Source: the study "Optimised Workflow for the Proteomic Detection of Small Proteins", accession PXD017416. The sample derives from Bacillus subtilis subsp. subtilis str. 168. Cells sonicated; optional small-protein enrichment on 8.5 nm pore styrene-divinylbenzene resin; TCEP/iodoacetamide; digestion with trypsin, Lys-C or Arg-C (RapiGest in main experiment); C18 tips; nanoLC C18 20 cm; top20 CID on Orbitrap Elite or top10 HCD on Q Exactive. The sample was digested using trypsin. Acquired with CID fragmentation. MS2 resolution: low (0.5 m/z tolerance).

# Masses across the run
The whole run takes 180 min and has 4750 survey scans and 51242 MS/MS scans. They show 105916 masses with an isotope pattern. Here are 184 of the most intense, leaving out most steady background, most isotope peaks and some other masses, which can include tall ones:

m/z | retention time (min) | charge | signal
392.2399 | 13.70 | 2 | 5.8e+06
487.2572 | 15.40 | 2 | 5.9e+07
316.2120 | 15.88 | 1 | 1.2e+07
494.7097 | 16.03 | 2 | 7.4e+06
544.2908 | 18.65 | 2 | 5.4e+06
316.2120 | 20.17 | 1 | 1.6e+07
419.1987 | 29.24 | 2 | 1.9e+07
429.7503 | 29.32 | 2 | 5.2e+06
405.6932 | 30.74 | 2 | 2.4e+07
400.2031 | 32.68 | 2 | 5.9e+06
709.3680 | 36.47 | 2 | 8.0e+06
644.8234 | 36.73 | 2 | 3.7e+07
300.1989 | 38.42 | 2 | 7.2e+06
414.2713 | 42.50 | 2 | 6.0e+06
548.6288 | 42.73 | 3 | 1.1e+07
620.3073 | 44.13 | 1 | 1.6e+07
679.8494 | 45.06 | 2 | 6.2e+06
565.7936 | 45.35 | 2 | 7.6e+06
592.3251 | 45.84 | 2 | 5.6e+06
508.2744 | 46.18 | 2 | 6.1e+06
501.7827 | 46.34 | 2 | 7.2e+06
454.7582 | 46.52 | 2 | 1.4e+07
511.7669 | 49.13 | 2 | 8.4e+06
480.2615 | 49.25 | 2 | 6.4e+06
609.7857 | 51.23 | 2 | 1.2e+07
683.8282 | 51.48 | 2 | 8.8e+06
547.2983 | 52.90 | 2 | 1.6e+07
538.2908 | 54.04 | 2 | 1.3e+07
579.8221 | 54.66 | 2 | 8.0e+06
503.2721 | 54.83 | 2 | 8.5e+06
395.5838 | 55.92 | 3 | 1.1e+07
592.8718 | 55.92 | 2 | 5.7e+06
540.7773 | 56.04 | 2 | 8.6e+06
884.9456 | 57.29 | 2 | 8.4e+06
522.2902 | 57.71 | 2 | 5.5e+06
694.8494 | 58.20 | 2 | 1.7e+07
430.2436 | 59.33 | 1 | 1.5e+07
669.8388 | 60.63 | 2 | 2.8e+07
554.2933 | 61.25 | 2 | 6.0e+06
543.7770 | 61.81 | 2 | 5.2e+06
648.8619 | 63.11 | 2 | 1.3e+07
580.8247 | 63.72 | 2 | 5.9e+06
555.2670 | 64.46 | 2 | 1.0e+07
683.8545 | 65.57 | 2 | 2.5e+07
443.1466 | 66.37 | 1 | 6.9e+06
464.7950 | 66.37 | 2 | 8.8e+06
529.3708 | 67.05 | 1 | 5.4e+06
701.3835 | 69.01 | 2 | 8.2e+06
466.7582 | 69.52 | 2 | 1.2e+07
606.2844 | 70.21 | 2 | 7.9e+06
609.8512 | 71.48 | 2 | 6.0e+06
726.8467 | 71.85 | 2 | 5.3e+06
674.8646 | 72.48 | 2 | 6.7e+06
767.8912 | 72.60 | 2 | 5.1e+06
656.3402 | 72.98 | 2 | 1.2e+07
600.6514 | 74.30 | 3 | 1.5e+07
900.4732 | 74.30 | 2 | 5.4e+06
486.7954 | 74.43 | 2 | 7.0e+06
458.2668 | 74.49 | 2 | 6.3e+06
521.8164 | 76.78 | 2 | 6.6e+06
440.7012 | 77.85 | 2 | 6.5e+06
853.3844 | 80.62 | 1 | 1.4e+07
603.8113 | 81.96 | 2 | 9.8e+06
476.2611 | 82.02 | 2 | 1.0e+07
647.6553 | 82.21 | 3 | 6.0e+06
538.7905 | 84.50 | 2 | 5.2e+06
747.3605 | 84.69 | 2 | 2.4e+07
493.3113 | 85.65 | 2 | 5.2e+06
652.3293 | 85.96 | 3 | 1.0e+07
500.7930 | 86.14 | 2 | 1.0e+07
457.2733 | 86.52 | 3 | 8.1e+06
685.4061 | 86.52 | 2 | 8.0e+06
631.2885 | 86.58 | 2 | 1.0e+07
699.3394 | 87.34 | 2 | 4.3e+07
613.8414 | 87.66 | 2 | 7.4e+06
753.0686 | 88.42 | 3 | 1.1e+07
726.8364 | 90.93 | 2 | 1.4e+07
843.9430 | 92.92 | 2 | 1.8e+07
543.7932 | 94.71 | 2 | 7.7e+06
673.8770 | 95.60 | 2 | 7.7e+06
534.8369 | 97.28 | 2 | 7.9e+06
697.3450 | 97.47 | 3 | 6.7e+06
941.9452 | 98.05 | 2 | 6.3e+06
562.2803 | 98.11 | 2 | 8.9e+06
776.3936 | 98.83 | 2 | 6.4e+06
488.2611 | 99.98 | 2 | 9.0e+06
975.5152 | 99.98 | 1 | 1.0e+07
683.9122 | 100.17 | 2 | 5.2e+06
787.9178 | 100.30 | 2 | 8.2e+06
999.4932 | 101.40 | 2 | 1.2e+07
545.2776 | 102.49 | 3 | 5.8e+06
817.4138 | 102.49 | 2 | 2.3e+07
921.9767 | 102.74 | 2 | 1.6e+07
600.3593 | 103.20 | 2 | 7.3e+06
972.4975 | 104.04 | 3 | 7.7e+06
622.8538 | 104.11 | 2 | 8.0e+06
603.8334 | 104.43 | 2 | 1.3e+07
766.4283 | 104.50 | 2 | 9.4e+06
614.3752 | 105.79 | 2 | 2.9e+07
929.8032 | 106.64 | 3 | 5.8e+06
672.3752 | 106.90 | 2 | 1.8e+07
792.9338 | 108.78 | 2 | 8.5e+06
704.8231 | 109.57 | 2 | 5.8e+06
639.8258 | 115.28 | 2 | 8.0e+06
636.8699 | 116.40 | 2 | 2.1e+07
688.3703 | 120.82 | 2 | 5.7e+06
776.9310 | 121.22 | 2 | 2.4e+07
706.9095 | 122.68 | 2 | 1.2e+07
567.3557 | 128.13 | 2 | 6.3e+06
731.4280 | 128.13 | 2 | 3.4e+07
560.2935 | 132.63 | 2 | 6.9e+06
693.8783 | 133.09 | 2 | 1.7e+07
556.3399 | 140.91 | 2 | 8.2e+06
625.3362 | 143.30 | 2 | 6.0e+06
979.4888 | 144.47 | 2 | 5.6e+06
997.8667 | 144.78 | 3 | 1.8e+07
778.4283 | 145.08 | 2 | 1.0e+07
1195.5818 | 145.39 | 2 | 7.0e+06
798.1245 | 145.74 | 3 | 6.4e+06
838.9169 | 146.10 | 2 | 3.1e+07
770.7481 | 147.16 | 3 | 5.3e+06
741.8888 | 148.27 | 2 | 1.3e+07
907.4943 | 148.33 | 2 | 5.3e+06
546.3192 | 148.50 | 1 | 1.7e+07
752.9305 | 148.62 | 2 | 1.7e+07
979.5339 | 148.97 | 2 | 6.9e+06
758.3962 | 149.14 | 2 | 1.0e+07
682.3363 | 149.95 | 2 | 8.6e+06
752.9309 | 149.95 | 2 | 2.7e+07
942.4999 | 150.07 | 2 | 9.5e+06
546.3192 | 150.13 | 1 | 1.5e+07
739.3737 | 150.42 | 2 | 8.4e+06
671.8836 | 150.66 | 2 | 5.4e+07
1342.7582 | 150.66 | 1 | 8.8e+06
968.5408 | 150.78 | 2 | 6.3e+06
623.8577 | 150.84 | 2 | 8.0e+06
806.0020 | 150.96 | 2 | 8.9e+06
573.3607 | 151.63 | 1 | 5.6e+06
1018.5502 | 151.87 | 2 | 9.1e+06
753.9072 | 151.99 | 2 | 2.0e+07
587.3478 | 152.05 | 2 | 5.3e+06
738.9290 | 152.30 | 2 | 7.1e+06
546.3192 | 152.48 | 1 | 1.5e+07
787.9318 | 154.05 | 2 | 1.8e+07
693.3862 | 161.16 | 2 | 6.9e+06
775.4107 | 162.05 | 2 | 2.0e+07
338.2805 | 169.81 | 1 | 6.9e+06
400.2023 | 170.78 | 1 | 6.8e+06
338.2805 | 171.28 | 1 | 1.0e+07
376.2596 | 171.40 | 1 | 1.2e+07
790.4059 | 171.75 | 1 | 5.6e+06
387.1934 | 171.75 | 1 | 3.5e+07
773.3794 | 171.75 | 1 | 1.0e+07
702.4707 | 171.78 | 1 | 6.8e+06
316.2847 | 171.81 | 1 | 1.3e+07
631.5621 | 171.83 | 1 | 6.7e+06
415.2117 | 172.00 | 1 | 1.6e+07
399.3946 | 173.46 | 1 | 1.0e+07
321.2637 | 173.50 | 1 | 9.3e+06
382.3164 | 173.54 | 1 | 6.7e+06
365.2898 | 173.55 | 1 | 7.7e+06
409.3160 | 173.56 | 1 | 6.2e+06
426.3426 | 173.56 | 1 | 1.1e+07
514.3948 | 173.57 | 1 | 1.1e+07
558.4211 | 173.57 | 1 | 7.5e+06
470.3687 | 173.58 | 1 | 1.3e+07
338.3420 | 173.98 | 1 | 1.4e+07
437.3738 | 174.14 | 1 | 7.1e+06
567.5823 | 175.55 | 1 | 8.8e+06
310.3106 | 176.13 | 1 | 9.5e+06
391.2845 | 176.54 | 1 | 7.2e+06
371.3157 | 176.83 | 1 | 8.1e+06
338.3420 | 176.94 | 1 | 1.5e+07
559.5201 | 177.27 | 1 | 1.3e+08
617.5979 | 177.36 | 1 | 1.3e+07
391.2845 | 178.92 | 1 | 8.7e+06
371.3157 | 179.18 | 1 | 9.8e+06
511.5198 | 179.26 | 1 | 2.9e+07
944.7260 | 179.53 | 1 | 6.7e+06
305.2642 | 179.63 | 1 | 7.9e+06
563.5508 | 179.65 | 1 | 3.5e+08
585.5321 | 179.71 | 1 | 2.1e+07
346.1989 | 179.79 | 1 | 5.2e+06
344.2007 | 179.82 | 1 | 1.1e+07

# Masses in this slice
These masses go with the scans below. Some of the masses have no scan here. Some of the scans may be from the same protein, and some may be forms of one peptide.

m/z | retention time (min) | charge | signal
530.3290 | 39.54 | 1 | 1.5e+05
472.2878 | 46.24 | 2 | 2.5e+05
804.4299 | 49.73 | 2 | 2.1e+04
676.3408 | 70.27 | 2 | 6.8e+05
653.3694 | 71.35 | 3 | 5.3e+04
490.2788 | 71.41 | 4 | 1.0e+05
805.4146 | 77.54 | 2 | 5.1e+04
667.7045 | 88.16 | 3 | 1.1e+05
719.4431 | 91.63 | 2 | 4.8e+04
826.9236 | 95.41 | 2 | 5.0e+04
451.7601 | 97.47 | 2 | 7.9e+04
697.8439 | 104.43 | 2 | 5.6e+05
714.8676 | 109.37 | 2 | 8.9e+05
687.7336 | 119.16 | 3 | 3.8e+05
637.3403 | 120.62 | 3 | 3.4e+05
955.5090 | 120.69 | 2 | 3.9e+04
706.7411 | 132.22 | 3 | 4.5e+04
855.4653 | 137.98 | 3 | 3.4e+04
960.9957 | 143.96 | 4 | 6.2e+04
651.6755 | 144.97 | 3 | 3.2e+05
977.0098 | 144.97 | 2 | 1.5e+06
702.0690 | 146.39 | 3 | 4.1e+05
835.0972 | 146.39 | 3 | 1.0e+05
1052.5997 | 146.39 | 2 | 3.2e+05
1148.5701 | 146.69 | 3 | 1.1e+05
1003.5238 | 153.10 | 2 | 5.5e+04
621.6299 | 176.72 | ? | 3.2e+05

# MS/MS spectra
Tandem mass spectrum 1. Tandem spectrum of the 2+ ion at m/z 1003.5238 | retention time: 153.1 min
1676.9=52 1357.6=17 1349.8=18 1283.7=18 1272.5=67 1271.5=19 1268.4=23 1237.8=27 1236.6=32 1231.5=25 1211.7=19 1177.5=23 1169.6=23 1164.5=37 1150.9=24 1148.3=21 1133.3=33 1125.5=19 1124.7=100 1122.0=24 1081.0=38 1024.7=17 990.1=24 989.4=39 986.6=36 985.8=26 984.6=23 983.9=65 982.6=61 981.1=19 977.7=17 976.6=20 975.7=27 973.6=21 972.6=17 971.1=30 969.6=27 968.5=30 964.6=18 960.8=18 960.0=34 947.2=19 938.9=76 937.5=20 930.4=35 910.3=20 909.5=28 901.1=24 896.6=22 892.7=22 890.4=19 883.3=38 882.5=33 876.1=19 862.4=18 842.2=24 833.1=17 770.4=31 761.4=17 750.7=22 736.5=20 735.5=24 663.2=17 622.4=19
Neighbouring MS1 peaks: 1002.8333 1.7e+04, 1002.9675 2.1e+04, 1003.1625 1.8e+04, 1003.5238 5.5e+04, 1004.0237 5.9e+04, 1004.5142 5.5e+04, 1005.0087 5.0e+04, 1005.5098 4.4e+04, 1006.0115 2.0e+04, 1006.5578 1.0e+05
Hits: unknown

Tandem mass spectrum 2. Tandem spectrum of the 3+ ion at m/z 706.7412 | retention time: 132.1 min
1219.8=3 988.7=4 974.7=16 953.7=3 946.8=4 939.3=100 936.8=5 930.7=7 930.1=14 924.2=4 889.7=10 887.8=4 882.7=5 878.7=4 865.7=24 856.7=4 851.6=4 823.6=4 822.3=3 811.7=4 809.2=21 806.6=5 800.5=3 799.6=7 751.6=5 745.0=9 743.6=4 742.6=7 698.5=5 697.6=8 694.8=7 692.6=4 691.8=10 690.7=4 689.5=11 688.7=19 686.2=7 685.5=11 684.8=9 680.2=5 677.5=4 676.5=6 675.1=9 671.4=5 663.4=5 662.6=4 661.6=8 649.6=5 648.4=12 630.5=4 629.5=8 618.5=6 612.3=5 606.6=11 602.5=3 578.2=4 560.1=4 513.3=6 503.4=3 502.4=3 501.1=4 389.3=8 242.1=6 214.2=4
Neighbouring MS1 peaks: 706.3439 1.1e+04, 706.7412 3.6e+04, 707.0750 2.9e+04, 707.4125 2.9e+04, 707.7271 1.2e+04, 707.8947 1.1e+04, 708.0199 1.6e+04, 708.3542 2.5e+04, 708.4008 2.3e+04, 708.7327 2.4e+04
Hits:
  [Carbamidomethyl]-IAFLQLRDGTGFIQGVVVK - 0.85
  other - 0.15
From: Asparagine--tRNA ligase (asnS, P39772)
Ions assigned: y17(2+) (939.3), y16(2+) (865.7), y15(2+) (809.2), y13(2+) (688.7), y18(2+) (974.7), y17-18(2+) (930.1), b11-18(2+) (606.6), y8 (889.7), y14(2+) (745.0), b3 (389.3), y6 (629.5), y7 (742.6), b2 (242.1), y9 (946.8), b16(2+) (887.8), a2 (214.2), b4 (502.4), y12 (1219.8)

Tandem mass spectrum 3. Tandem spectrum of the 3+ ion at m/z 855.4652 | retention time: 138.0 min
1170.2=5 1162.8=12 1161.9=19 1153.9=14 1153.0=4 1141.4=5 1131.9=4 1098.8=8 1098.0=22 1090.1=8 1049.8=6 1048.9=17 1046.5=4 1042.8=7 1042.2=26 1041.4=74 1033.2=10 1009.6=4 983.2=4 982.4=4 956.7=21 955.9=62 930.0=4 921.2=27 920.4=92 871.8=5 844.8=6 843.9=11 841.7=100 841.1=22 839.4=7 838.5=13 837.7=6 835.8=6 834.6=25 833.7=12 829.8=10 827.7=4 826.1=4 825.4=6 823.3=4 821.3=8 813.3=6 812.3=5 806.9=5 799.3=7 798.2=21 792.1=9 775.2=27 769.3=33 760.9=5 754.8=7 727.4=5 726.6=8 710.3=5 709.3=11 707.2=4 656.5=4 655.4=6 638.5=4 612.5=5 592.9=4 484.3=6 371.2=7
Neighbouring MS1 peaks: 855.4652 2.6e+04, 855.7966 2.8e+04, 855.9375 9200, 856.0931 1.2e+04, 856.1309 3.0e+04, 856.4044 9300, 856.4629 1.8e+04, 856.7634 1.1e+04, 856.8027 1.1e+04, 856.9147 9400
Hits:
  LEQIK[Carbamyl]APFPRITYDEAIEFLK - 0.40
  other - 0.60
From: Asparagine--tRNA ligase (asnS, P39772), if the peptide is right
Ions assigned: y15(2+) (920.4), y17(2+) (1041.4), y16(2+) (955.9), b19(3+) (769.3), y19(3+) (775.2), y18(2+) (1098.0), y13(2+) (798.2), y19(2+) (1161.9), b6-17 (709.3), b13-18(2+) (792.1), b3 (371.2), b4 (484.3), b5 (655.4), b6-17 isotope (710.3), b10(2+) (612.5)

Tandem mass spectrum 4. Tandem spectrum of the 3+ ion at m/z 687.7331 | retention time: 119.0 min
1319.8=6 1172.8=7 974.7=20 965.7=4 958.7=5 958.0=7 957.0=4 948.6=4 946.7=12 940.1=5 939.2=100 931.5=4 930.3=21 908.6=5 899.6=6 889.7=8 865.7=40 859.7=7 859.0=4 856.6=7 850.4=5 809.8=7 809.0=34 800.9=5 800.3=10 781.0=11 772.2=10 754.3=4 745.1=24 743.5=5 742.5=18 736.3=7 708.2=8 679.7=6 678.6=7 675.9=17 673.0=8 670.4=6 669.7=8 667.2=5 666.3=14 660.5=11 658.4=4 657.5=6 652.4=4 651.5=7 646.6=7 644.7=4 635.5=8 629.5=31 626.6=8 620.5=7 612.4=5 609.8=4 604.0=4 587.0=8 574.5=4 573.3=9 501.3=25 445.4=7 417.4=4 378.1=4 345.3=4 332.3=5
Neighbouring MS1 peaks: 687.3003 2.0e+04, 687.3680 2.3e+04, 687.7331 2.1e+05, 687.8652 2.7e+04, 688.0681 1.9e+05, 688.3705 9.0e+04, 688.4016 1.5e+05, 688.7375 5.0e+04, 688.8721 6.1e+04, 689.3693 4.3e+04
Against scan 2, the neutral mass is about 57.02 Da lighter. The peaks in common include that scan's y7, y8, y9, y14(2+), y15(2+), y16(2+), y17(2+) and y18(2+). Moved by the same mass, divided by the ion's charge: that scan's b3 to 332.3, b4 to 445.4, b16(2+) to 859.0.
Hits:
  IAFLQLRDGTGFIQGVVVK - 0.99
From: Asparagine--tRNA ligase (asnS, P39772)
Ions assigned: y17(2+) (939.2), y16(2+) (865.7), y15(2+) (809.0), y6 (629.5), y5 (501.3), y14(2+) (745.1), y17-18(2+) (930.3), y18(2+) (974.7), y7 (742.5), y9 (946.7), b14(2+) (781.0), b12(2+) (660.5), b14-18(2+) (772.2), b5 (573.3), y8 (889.7), b11(2+) (587.0), b13-18(2+) (708.2), b4 (445.4), b11 (1172.8), b12 (1319.8), y7 isotope (743.5), b17(2+) (908.6), b3 (332.3), y6-17 (612.4), y3 (345.3), b16(2+) (859.0)

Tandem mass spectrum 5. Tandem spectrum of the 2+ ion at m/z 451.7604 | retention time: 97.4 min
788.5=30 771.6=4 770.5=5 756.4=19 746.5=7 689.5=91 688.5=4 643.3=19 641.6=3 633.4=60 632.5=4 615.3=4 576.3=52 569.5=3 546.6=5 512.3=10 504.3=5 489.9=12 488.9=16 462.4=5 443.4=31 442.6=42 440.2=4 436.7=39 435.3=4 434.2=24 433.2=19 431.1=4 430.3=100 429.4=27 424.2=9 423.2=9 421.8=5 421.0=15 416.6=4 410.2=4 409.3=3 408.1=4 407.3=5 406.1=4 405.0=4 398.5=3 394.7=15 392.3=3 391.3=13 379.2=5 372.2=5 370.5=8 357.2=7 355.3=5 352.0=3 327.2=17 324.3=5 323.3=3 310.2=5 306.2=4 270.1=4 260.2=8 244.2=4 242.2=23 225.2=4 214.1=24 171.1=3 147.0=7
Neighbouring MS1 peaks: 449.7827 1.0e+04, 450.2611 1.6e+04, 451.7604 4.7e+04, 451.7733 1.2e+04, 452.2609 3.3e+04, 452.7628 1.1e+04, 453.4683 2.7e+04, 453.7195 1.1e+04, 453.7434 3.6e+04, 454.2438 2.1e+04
Hits:
  [Carbamyl]-AVINAMIK - 0.85
  other - 0.15
From: GTP cyclohydrolase 1 type 2 homolog (yqfO, P54472)
Ions assigned: y6 (689.5), y5 (576.3), parent-18(2+) (442.6), y7 (788.5), b2 (214.1), y2-18 (242.2), b6 (643.3), b7 (756.4), b3 (327.2), y7(2+) (394.7), y3 (391.3), b5 (512.3), b4-18 (423.2), y2 (260.2), y1 (147.0), y7-18 (770.5), a6 (615.3), y3 isotope (392.3)

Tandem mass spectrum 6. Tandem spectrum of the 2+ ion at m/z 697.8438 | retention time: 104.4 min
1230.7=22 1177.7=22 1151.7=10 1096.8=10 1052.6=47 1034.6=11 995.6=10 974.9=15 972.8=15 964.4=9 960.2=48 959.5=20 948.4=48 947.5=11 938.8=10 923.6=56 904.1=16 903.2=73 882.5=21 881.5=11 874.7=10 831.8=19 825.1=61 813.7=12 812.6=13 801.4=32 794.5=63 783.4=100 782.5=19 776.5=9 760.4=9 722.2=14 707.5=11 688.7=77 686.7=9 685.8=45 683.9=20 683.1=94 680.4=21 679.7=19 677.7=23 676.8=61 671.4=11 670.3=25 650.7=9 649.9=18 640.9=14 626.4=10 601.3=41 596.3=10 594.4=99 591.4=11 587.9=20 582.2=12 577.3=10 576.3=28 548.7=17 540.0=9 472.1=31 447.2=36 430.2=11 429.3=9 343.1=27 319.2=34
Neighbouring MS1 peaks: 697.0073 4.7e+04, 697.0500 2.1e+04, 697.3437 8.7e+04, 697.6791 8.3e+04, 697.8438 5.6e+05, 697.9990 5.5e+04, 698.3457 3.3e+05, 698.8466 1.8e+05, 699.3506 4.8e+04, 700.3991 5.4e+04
Hits:
  [Carbamyl]-AEVEESIFQTAK - 0.90
From: Asparagine--tRNA ligase (asnS, P39772)
Ions assigned: b7-18 (783.4), y5 (594.4), parent-18(2+) (688.7), y7 (794.5), y8 (923.6), b8 (948.4), y9 (1052.6), b5 (601.3), y4 (447.2), y3 (319.2), b7 (801.4), b4 (472.1), y10(2+) or y5-18 (576.3), b3 (343.1), b6-18 (670.3), b11-18 (1230.7), b10 (1177.7), y11(2+) (640.9), y4-17 (430.2), y6 (707.5), b6-18 isotope (671.4), y10 (1151.7), y4-18 (429.3), y7-18 (776.5)

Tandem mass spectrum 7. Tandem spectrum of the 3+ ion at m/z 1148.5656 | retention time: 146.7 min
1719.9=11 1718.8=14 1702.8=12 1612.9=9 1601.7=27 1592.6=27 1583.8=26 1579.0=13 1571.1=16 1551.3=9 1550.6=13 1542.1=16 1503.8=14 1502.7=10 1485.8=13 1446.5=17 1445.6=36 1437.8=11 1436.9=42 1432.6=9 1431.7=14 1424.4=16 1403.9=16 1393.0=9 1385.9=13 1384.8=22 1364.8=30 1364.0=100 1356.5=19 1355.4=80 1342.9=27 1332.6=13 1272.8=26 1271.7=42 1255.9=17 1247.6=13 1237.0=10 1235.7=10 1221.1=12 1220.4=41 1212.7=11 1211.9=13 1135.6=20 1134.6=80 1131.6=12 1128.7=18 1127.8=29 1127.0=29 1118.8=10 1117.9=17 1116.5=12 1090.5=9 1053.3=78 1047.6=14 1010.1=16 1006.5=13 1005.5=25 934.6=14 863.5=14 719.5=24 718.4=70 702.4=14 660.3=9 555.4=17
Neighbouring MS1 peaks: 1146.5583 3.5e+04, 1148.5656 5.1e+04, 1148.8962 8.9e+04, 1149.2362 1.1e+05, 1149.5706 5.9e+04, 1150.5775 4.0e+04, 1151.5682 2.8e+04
Hits:
  [Carbamyl]-EDERSPLGYELAVTDIEVIHEATDYPITPK - 0.75
  other - 0.25
From: Asparagine--tRNA ligase (asnS, P39772), if the peptide is right
Ions assigned: b24(2+) (1364.0), y10 (1134.6), y28(3+) (1053.3), y6 (718.4), y11 (1271.7), b21(2+) (1220.4), b25(2+) (1445.6), y11 isotope (1272.8), y9 (1005.5), y6 isotope (719.5), y12 (1384.8), y10 isotope (1135.6), b22(2+) (1255.9), y5 (555.4), y27(3+) (1010.1), y8 (934.6), b15 (1718.8), y15(2+) (863.5), b12(2+) (702.4), b11 (1332.6), y12 isotope (1385.9), b27(2+) (1550.6), y28(2+) (1579.0), y9 isotope (1006.5), b15 isotope (1719.9), b13 (1502.7), y25(2+) (1393.0), b9 (1090.5), b5 (660.3), y14 (1612.9)

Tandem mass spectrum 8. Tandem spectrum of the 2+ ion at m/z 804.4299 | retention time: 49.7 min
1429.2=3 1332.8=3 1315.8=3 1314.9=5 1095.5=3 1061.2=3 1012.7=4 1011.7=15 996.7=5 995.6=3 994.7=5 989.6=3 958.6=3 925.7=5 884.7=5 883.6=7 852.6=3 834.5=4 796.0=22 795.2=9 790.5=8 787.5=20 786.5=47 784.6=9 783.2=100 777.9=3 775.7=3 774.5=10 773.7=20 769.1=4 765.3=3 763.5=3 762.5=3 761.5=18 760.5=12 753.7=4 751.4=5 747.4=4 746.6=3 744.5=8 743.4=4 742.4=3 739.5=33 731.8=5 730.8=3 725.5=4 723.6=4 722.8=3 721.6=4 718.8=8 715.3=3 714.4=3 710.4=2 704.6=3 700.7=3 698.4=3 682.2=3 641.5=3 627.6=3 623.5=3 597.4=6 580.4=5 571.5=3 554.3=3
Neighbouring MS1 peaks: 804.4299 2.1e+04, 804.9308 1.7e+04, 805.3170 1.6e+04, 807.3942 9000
Hits:
  [Carbamyl]-HISTDQPAGRLIEK - 0.90
From: GTP cyclohydrolase 1 type 2 homolog (yqfO, P54472)
Ions assigned: y7 (786.5), y7 isotope (787.5), y9 (1011.7), y8 (883.6), b5 (597.4), y9-17 (994.7), y8 isotope (884.7), b6 (725.5), y9 isotope (1012.7), b12 (1332.8), y5-17 (641.5), y9-17 isotope (995.6)

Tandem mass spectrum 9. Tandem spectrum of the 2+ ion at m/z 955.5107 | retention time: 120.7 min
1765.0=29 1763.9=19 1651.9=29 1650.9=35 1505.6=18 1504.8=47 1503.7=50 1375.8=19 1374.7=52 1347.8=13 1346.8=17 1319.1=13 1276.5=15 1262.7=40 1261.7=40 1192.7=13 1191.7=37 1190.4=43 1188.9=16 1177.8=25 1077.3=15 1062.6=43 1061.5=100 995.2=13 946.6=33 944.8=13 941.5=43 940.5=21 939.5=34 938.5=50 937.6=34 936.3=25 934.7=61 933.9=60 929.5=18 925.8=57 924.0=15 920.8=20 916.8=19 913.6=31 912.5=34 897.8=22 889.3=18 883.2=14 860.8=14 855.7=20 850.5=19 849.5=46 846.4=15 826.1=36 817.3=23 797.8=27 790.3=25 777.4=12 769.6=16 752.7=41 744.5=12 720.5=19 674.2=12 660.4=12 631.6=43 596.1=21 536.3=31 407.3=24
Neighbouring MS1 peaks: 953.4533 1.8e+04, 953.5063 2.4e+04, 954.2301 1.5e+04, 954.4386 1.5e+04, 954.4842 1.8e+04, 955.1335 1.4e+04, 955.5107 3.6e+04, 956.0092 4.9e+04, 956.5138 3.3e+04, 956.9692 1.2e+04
Hits:
  APFPRITYDEAIEFLK - 0.99
From: Asparagine--tRNA ligase (asnS, P39772)
Ions assigned: b9 (1061.5), b12 (1374.7), b13 (1503.7), b13 isotope (1504.8), y7 (849.5), b9 isotope (1062.6), b10 (1190.4), b11(2+) (631.6), b11 (1261.7), b11 isotope (1262.7), b14(2+) (826.1), b14 (1650.9), parent-18(2+) (946.6), y4 (536.3), b14 isotope (1651.9), y13(2+) (797.8), y3 (407.3), y6 (720.5), b15 (1763.9), y7 isotope (850.5), b12 isotope (1375.8), b8-17 (929.5)

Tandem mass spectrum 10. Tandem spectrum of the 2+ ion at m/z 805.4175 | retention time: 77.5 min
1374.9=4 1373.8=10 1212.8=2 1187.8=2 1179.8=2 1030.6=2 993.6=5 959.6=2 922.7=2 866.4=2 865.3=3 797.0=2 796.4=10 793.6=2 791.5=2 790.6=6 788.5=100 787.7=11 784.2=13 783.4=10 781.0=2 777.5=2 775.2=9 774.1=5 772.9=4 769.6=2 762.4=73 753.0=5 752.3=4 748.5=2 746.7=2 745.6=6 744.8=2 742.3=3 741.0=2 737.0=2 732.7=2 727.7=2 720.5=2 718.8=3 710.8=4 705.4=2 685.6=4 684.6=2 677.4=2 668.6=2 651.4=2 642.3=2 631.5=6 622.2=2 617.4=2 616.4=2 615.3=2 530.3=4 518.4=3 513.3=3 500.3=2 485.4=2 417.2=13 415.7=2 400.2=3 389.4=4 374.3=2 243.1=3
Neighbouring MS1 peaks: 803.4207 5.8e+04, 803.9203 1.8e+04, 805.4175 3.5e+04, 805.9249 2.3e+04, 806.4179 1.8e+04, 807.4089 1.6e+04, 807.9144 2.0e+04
Hits:
  HVGEEVTIGAWVANK - 0.90
From: Asparagine--tRNA ligase (asnS, P39772)
Ions assigned: parent-18(2+) (796.4), y13 (1373.8), y7 (745.6), b10 (993.6), b7 (752.3), y13 isotope (1374.9), y2-18 (243.1), b11 (1179.8), y7 isotope (746.7)

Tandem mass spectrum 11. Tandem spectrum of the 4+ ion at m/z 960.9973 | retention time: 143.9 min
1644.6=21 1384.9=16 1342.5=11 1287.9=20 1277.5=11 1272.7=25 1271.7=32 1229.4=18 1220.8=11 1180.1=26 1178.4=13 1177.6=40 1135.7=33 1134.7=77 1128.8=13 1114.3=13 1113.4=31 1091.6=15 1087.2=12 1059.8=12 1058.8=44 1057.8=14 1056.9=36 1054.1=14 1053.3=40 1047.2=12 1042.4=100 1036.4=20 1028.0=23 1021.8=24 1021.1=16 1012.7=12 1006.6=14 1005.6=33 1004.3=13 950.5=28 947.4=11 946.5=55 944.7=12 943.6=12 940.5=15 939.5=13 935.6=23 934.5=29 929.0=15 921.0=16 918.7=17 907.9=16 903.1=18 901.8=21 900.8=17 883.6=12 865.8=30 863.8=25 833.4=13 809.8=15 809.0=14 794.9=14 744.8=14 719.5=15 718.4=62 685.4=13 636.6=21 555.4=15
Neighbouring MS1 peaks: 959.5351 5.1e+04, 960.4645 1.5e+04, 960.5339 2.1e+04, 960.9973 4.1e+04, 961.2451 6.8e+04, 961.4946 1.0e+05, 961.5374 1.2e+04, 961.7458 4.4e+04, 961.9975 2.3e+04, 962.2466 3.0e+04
Hits:
  [Carbamyl]-GIVKEDERSPLGYELAVTDIEVIHEATDYPITPK - 0.60
  GIVK[Carbamyl]EDERSPLGYELAVTDIEVIHEATDYPITPK - 0.10
  other - 0.30
From: Asparagine--tRNA ligase (asnS, P39772), if the peptide is right
Ions assigned under the best match: y10 (1134.7), y6 (718.4), b25(3+) (946.5), b19(2+) (1058.8), y28(3+) (1053.3), y21(2+) (1177.6), y19(2+) (1056.9), y10 isotope (1135.7), y9 (1005.6), y11 (1271.7), y20(2+) (1113.4), b15(2+) (865.8), y8 (934.5), b17(2+) (950.5), y11 isotope (1272.7), y23(2+) (1287.9), b22(2+) (1229.4), y18(2+) (1021.1), y16(2+) (921.0), y12 (1384.9), y29(3+) (1091.6), y6 isotope (719.5), y5 (555.4), y9 isotope (1006.6), b14(2+) (809.0), b6 (685.4), y7 (833.4)

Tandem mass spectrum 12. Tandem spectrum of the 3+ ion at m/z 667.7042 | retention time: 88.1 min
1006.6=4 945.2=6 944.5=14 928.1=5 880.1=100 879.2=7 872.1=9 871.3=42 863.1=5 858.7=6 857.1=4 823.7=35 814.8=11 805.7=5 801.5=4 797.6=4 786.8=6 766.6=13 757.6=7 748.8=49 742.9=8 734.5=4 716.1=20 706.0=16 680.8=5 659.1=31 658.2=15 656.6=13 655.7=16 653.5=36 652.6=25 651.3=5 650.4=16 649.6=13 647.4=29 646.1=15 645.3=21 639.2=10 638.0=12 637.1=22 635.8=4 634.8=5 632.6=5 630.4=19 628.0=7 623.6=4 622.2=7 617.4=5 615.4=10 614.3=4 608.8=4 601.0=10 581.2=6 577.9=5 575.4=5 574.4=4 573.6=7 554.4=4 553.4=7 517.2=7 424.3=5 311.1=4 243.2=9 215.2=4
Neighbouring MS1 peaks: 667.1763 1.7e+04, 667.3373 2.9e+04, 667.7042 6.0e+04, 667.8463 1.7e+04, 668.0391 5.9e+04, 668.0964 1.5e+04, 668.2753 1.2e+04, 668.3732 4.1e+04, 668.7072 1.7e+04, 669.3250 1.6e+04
Hits:
  IELNTLGRDTSK[Carbamyl]LEQIK - 0.85
  other - 0.15
From: Asparagine--tRNA ligase (asnS, P39772)
Ions assigned: y15(2+) (880.1), b15(2+) (871.3), y14(2+) (823.7), y11(2+) (659.1), y12(2+) (716.1), y5 (630.4), y11-18(2+) (650.4), y16(2+) (944.5), y13(2+) (766.6), b11(2+) (601.0), b2 (243.2), b13(2+) (742.9), y4 (517.2), b16(2+) (928.1), y6 (801.5), a2 (215.2)

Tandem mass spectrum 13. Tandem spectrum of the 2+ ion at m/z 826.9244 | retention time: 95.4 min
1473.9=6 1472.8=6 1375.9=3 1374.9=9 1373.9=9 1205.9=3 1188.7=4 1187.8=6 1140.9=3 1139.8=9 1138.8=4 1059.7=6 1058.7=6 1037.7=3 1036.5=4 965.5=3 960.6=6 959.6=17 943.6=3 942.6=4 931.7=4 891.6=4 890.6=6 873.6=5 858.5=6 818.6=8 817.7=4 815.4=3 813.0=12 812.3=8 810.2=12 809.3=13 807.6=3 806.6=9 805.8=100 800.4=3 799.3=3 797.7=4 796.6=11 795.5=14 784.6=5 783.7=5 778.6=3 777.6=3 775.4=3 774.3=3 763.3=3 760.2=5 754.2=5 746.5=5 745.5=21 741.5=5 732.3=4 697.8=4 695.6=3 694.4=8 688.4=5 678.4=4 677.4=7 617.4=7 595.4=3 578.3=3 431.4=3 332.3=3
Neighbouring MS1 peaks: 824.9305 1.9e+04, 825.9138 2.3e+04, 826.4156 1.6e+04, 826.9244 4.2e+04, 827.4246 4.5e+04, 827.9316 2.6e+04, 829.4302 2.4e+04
Against scan 10, this peptide measures about 43.01 Da heavier. Recurring here: scan 10's y7 and y13. Shifted by that mass: scan 10's b7 to 795.5, b10 to 1036.5.
Hits:
  [Carbamyl]-HVGEEVTIGAWVANK - 0.90
From: Asparagine--tRNA ligase (asnS, P39772)
Ions assigned: y7 (745.5), y9 (959.6), b7 (795.5), b13-18 (1374.9), y13 (1373.9), b6 (694.4), y5 (617.4), y14 (1472.8), y9 isotope (960.6), b8-18 (890.6), y8 (858.5), y10 (1058.7), y14 isotope (1473.9), y11 (1187.8), y6 (688.4), y7 isotope (746.5), y9-17 (942.6), b8-18 isotope (891.6), b10 (1036.5), y11 isotope (1188.7), b7-18 (777.6), y4 (431.4), b5 (595.4), y9-17 isotope (943.6), b9 (965.5), b13-18 isotope (1375.9), y3 (332.3)

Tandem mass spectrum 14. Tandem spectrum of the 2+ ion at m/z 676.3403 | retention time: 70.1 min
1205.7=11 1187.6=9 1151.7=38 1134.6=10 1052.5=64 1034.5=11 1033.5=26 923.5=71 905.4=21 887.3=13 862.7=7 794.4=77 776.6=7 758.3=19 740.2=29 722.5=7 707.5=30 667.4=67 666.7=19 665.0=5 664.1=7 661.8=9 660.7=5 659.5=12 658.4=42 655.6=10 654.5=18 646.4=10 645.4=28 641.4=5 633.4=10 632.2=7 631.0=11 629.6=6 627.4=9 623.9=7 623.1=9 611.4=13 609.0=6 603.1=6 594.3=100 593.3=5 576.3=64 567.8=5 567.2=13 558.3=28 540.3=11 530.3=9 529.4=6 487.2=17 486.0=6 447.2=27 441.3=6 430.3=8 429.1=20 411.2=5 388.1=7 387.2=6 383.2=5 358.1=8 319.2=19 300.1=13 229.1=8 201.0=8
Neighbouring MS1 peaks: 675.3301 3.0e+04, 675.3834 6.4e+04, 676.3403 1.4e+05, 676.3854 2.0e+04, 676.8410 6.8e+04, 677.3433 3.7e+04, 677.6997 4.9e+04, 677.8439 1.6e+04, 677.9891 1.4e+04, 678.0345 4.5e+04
Compared with scan 6, this peptide measures about 43.01 Da lighter. The peaks in common include scan 6's y3, y4, y5, y6, y7, y8, y9 and y10. Moved by the same mass: scan 6's b3 to 300.1, b4 to 429.1, b5 to 558.3, b7 to 758.3, b8 to 905.4.
Hits:
  AEVEESIFQTAK - 0.99
From: Asparagine--tRNA ligase (asnS, P39772)
Ions assigned: y5 (594.3), y7 (794.4), y8 (923.5), parent-18(2+) (667.4), y9 (1052.5), y10(2+) or y5-18 (576.3), y10 (1151.7), y6 (707.5), b7-18 (740.2), b6 (645.4), b5 (558.3), y4 (447.2), b9 (1033.5), b8 (905.4), b4 (429.1), b7 (758.3), y3 (319.2), b3 (300.1), b5-18 (540.3), b11 (1205.7), b10 or y10-17 (1134.6), b6 isotope (646.4), b11-18 (1187.6), a5 (530.3), b2 (201.0), b4-18 (411.2)

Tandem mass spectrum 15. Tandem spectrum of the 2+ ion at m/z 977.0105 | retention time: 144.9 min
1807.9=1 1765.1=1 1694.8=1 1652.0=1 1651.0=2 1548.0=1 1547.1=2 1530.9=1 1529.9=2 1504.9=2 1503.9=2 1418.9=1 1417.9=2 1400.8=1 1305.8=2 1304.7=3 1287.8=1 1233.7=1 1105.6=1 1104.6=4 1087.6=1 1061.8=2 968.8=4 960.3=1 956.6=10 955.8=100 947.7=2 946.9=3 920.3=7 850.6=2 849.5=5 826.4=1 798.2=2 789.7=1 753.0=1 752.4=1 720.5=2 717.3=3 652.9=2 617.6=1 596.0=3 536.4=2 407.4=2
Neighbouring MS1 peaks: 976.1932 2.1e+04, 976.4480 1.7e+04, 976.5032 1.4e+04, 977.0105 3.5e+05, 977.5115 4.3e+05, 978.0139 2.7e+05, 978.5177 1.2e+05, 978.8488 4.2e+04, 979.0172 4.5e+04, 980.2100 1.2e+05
Compared with scan 9, the neutral mass is about 43.00 Da heavier. Shared peaks include that scan's y3, y4, y6, y7 and y13(2+). Moved by the same mass, divided by the ion's charge: scan 9's b9 to 1104.6, b10 to 1233.7, b11 to 1304.7, b11(2+) to 652.9.
Hits:
  [Carbamyl]-APFPRITYDEAIEFLK - 0.85
  other - 0.15
From: Asparagine--tRNA ligase (asnS, P39772)
Ions assigned: y15(2+) (920.3), y7 (849.5), b9 (1104.6), parent-17(2+) (968.8), b11 (1304.7), b11(2+) (652.9), y7 isotope (850.6), y13(2+) (798.2), y4 (536.4), b11 isotope (1305.8), y3 (407.4), y6 (720.5), b9 isotope (1105.6), b10 (1233.7)

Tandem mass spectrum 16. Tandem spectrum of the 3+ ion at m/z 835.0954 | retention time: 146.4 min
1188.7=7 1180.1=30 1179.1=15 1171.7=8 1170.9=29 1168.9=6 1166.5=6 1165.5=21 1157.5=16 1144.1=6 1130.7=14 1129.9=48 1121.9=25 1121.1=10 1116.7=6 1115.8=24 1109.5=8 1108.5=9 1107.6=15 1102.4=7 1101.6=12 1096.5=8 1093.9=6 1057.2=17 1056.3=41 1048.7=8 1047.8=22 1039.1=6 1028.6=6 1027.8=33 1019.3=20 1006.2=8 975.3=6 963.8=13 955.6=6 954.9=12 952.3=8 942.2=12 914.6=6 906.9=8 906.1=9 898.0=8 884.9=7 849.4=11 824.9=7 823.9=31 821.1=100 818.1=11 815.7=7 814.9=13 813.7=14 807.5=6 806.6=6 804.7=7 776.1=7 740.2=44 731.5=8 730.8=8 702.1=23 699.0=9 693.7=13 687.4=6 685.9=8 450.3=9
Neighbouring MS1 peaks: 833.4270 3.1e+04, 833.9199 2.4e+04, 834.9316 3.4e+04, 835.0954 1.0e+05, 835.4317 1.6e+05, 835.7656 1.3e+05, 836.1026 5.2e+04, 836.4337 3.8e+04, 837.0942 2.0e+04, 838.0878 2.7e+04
Hits:
  [Carbamyl]-IRNEIIRATYEFFNNEGFVK - 0.60
  other - 0.40
From: Asparagine--tRNA ligase (asnS, P39772), if the peptide is right
Ions assigned: b18(2+) (1129.9), b17(2+) (1056.3), b16(2+) (1027.8), b11(2+) (702.1), y19-18(2+) (1165.5), y6 (693.7), y9 (1101.6), y8 or b15-17(2+) (954.9), b13(2+) (849.4), y4 (450.3), y18(2+) (1096.5), b9-17 (1093.9), y7 (807.5)

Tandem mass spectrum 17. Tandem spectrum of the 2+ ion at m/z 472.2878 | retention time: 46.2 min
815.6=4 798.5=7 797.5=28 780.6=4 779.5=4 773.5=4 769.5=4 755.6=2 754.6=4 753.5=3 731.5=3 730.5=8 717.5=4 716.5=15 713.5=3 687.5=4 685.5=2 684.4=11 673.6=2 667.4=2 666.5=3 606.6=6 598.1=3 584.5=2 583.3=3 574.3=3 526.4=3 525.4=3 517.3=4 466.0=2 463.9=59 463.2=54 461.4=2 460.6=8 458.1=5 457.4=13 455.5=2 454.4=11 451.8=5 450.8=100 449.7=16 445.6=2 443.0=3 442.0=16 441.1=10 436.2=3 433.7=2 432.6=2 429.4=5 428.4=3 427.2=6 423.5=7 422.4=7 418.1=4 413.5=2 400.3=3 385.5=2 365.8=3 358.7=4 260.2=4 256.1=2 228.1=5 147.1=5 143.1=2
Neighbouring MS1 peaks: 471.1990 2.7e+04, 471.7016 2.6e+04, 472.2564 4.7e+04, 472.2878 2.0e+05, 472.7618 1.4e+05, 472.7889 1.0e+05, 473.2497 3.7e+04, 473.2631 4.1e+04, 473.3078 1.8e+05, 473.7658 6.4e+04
Hits:
  [Carbamyl]-GLGRVGTLK - 0.85
  other - 0.15
From: GTP cyclohydrolase 1 type 2 homolog (yqfO, P54472)
Ions assigned: parent-18(2+) (463.2), b8 (797.5), b7 (684.4), y7 (730.5), b8 isotope (798.5), b4 (427.2), y1 (147.1), b8-18 (779.5), a8 (769.5), y2 (260.2), y5 (517.3), b6 (583.3), b5 (526.4), y4-18 (400.3), y7 isotope (731.5), b7 isotope (685.5)

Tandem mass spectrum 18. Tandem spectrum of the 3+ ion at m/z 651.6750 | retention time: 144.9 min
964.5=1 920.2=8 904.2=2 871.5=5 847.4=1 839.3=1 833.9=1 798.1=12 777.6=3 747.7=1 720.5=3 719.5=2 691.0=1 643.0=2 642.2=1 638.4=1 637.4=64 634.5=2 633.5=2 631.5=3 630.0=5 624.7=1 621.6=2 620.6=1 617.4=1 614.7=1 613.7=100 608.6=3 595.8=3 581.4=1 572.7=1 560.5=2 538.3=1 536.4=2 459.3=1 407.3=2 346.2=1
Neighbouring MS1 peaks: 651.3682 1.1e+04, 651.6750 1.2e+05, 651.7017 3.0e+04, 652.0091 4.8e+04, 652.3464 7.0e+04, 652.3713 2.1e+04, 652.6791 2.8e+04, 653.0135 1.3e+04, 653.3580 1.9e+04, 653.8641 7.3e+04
Hits:
  [Carbamyl]-APFPRITYDEAIEFLK - 0.40
  other - 0.60
From: Asparagine--tRNA ligase (asnS, P39772), if the peptide is right
Ions assigned: y15(3+) (613.7), y13(2+) (798.1), y15(2+) (920.2), y14(2+) (871.5), y5-18 (631.5), y6 (720.5)

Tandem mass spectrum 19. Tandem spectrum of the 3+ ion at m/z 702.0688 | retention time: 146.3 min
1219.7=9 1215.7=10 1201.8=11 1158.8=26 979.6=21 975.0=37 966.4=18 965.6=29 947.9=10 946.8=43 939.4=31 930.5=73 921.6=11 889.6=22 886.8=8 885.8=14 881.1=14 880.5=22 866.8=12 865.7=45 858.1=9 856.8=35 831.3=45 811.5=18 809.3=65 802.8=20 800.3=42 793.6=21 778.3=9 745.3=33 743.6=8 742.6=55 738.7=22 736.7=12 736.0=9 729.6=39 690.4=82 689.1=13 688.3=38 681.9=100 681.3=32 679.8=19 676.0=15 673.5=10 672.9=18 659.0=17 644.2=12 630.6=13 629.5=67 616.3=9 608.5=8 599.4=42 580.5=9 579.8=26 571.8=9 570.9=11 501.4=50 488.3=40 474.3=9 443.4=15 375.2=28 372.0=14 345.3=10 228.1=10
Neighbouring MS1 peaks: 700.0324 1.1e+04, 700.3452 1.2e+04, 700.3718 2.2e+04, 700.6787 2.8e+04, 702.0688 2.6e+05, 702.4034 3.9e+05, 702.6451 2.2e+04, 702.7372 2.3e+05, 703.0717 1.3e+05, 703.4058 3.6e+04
Compared with scan 2, this peptide measures about 14.02 Da lighter. Shared peaks include scan 2's y9, y12, y13(2+), y14(2+), y15(2+), y16(2+), y17(2+) and y18(2+). Shifted by that mass, divided by the ion's charge: scan 2's b2 to 228.1, b3 to 375.2, b4 to 488.3, b16(2+) to 880.5.
Hits:
  [Carbamyl]-IAFLQLRDGTGFIQGVVVK - 0.85
  other - 0.15
From: Asparagine--tRNA ligase (asnS, P39772)
Ions assigned: b12(2+) (681.9), b17(2+) (930.5), y6 (629.5), y15(2+) (809.3), y7 (742.6), y5 (501.4), y16(2+) (865.7), b15(2+) (831.3), y9 (946.8), b11-18(2+) or b5-17 (599.4), b4 (488.3), b6 or b13-18(2+) (729.6), y13(2+) (688.3), y18(2+) (975.0), y14(2+) (745.3), y17(2+) (939.4), b3 (375.2), b10 (1158.8), b10(2+) (579.8), b16(2+) (880.5), y8 (889.6), b13(2+) (738.7), b14-18(2+) (793.6), b18(2+) (979.6), b14(2+) (802.8), b12-18(2+) (672.9), b7(2+) (443.4), b7 (885.8), y7(2+) (372.0), y6 isotope (630.6), b10-18(2+) (570.9), b2 (228.1), y9 isotope (947.9), b11 (1215.7), y3 (345.3), b5 (616.3), y12 (1219.7), b11(2+) (608.5), b7 isotope (886.8), y7 isotope (743.6)

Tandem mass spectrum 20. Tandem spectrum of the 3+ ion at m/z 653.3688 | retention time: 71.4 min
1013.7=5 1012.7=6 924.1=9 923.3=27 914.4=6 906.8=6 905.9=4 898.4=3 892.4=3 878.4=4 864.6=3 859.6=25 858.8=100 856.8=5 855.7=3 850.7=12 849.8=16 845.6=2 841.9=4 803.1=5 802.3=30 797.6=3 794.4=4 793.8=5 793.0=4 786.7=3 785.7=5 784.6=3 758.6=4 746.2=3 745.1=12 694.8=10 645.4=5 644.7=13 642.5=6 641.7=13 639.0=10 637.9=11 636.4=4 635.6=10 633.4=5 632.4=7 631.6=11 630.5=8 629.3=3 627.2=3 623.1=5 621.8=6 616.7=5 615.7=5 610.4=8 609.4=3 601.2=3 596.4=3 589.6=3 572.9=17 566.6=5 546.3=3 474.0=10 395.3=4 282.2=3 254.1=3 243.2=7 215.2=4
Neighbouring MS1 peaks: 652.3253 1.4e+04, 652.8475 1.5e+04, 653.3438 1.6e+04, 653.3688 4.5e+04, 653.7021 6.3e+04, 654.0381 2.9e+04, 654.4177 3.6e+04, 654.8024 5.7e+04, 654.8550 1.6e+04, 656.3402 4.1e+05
Compared with scan 12, the neutral mass is about 43.01 Da lighter. The peaks in common include that scan's b2 and y5. Shifted by that mass, divided by the ion's charge: that scan's y6 to 758.6, y11(2+) to 637.9, y12(2+) to 694.8, y13(2+) to 745.1, y14(2+) to 802.3.
Hits:
  IELNTLGRDTSKLEQIK - 0.99
From: Asparagine--tRNA ligase (asnS, P39772)
Ions assigned: y15(2+) (858.8), y14(2+) (802.3), y16(2+) (923.3), y15(3+) (572.9), y15-18(2+) or b15(2+) (849.8), y13(2+) (745.1), y11(2+) (637.9), y12(2+) (694.8), y8(2+) (474.0), y5 (630.5), b2 (243.2), b9 (1012.7), b9 isotope (1013.7), y6 (758.6), a2 (215.2), y10(2+) (609.4), y7 (845.6)

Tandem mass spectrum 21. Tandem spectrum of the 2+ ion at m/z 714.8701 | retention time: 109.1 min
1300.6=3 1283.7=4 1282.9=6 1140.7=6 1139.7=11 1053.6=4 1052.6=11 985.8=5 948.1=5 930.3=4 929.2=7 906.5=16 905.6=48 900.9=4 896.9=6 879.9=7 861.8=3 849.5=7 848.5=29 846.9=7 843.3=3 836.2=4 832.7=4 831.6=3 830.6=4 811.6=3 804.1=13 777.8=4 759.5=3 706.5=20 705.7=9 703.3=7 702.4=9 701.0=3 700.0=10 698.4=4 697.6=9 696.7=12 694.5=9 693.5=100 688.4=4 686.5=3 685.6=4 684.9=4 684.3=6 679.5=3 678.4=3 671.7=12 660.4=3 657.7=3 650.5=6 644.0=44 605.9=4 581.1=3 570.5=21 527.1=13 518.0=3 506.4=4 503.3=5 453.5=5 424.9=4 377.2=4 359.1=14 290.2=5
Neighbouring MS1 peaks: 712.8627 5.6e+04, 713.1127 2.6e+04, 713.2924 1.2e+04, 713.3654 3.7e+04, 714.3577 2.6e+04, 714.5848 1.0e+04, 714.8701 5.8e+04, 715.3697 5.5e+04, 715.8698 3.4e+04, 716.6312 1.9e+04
Hits:
  [Carbamyl]-VFSFGPTFRAEK - 0.85
  other - 0.15
From: Asparagine--tRNA ligase (asnS, P39772)
Ions assigned: y8 (905.6), y11(2+) (644.0), y7 (848.5), y10(2+) (570.5), y8 isotope (906.5), b3-18 (359.1), y9(2+) (527.1), y10 (1139.7), y9 (1052.6), parent-18(2+) (705.7), y7 isotope (849.5), y10 isotope (1140.7), b11 (1282.9), y5 (650.5), y4 (503.3), b2 (290.2), b4-18 (506.4), b11 isotope (1283.7), y9 isotope (1053.6), b3 (377.2), y7(2+) (424.9), y7-18 (830.6), b6-18 (660.4), b6 (678.4)

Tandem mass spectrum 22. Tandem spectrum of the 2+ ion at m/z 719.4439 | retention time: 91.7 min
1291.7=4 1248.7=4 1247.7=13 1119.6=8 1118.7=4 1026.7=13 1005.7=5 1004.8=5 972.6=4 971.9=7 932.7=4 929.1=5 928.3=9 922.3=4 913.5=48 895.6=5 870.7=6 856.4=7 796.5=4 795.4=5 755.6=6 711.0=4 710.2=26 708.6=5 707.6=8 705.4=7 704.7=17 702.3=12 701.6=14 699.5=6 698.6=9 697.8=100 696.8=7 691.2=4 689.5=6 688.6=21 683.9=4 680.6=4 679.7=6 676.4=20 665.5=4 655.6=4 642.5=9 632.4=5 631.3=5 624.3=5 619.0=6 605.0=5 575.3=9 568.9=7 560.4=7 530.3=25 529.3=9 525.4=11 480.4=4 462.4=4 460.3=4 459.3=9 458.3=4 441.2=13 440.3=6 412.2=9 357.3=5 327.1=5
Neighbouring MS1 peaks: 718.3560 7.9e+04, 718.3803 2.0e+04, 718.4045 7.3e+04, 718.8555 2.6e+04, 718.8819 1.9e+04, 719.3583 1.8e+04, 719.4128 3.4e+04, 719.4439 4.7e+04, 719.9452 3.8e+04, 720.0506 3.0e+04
Hits:
  IGLQIGTLNK[Carbamyl]PIK - 0.85
  other - 0.15
From: GTP cyclohydrolase 1 type 2 homolog (yqfO, P54472)
Ions assigned: y8 (913.5), parent-18(2+) (710.2), y9 (1026.7), b5 (525.4), y5 (642.5), b4 (412.2), y7 (856.4), y6 (755.6), y3 (357.3), y8-18 (895.6), y5-18 (624.3), b12 (1291.7), b7-18 (665.5)

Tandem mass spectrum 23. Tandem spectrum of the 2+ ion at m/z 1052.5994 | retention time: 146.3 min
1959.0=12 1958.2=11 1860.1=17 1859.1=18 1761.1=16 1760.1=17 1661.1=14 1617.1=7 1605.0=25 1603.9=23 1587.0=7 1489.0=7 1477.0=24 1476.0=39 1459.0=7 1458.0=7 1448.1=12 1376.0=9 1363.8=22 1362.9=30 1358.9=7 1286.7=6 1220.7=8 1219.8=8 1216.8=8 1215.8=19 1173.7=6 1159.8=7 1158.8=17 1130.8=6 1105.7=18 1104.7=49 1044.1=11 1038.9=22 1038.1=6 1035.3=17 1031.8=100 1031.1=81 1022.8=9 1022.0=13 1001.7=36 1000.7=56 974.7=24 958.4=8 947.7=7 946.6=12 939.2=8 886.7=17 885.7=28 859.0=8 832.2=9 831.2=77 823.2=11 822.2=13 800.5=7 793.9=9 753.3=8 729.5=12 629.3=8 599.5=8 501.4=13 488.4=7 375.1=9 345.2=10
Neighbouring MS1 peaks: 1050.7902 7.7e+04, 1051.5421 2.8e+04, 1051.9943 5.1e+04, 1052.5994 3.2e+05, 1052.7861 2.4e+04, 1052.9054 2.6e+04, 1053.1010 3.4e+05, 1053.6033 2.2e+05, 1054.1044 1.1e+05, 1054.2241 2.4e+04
Same neutral mass as scan 19, at another charge and at about the same time. Recurring here: scan 19's b10, b11, b15(2+), y5, y9, y12, y17(2+) and y18(2+).
Hits:
  [Carbamyl]-IAFLQLRDGTGFIQGVVVK - 0.80
  other - 0.20
From: Asparagine--tRNA ligase (asnS, P39772), if the peptide is right
Ions assigned: b15(2+) (831.2), b8 (1000.7), y11 (1104.7), b13 (1476.0), b8 isotope (1001.7), b12 (1362.9), b7 (885.7), b14 isotope (1605.0), y18(2+) (974.7), b13 isotope (1477.0), b14 (1603.9), b12 isotope (1363.8), b11 (1215.8), b17 (1859.1), y11 isotope (1105.7), b10 (1158.8), b16 (1760.1), b7 isotope (886.7), b16 isotope (1761.1), b15 (1661.1), y5 (501.4), y9 (946.6), b18 isotope (1959.0), b6 (729.5), b18 (1958.2), y13 (1376.0), y12 (1219.8), b5-17 (599.5), y17(2+) (939.2), b11 isotope (1216.8), b13-17 (1459.0), y14 (1489.0), y9 isotope (947.7), b14-17 (1587.0), b10 isotope (1159.8), b13-18 (1458.0), b4 (488.4), y15 (1617.1), y13-17 (1358.9), a10 (1130.8)

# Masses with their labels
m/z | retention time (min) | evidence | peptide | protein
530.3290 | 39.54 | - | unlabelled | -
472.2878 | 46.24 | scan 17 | [Carbamyl]-GLGRVGTLK | yqfO
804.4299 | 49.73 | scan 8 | [Carbamyl]-HISTDQPAGRLIEK | yqfO
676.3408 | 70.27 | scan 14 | AEVEESIFQTAK | asnS
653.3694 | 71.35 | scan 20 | IELNTLGRDTSKLEQIK | asnS
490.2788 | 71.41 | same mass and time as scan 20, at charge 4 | IELNTLGRDTSKLEQIK | asnS
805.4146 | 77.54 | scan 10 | HVGEEVTIGAWVANK | asnS
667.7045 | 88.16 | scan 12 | IELNTLGRDTSK[Carbamyl]LEQIK | asnS
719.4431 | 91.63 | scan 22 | IGLQIGTLNK[Carbamyl]PIK | yqfO
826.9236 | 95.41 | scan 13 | [Carbamyl]-HVGEEVTIGAWVANK | asnS
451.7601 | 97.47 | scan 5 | [Carbamyl]-AVINAMIK | yqfO
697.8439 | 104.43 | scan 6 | [Carbamyl]-AEVEESIFQTAK | asnS
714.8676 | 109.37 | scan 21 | [Carbamyl]-VFSFGPTFRAEK | asnS
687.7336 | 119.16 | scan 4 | IAFLQLRDGTGFIQGVVVK | asnS
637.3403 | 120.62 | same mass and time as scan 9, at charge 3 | APFPRITYDEAIEFLK | asnS
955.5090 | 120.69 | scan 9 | APFPRITYDEAIEFLK | asnS
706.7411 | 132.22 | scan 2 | [Carbamidomethyl]-IAFLQLRDGTGFIQGVVVK | asnS
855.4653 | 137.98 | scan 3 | LEQIK[Carbamyl]APFPRITYDEAIEFLK (only a guess) | asnS, if the peptide is right
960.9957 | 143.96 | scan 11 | [Carbamyl]-GIVKEDERSPLGYELAVTDIEVIHEATDYPITPK (uncertain) | asnS, if the peptide is right
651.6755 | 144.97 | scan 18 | [Carbamyl]-APFPRITYDEAIEFLK (only a guess) | asnS, if the peptide is right
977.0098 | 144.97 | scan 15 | [Carbamyl]-APFPRITYDEAIEFLK | asnS
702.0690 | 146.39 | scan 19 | [Carbamyl]-IAFLQLRDGTGFIQGVVVK | asnS
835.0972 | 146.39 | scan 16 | [Carbamyl]-IRNEIIRATYEFFNNEGFVK (uncertain) | asnS, if the peptide is right
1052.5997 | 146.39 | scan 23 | [Carbamyl]-IAFLQLRDGTGFIQGVVVK (uncertain) | asnS, if the peptide is right
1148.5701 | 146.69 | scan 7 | [Carbamyl]-EDERSPLGYELAVTDIEVIHEATDYPITPK (uncertain) | asnS, if the peptide is right
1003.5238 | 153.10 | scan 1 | unlabelled | -
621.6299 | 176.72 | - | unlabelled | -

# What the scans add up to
- Scans 2, 4, 6, 9, 10, 12, 13, 14, 15, 19, 20 and 21: 6 peptides of Asparagine--tRNA ligase (asnS, P39772). These scans cover residues 11-25, 31-61, 198-209 and 255-287 of its 430 residues. Scans 3, 7, 11, 16, 18 and 23 may belong here too.
- Scans 5, 8, 17 and 22: 4 peptides of GTP cyclohydrolase 1 type 2 homolog (yqfO, P54472). These scans cover residues 29-41, 78-91, 215-222 and 244-252 of its 373 residues.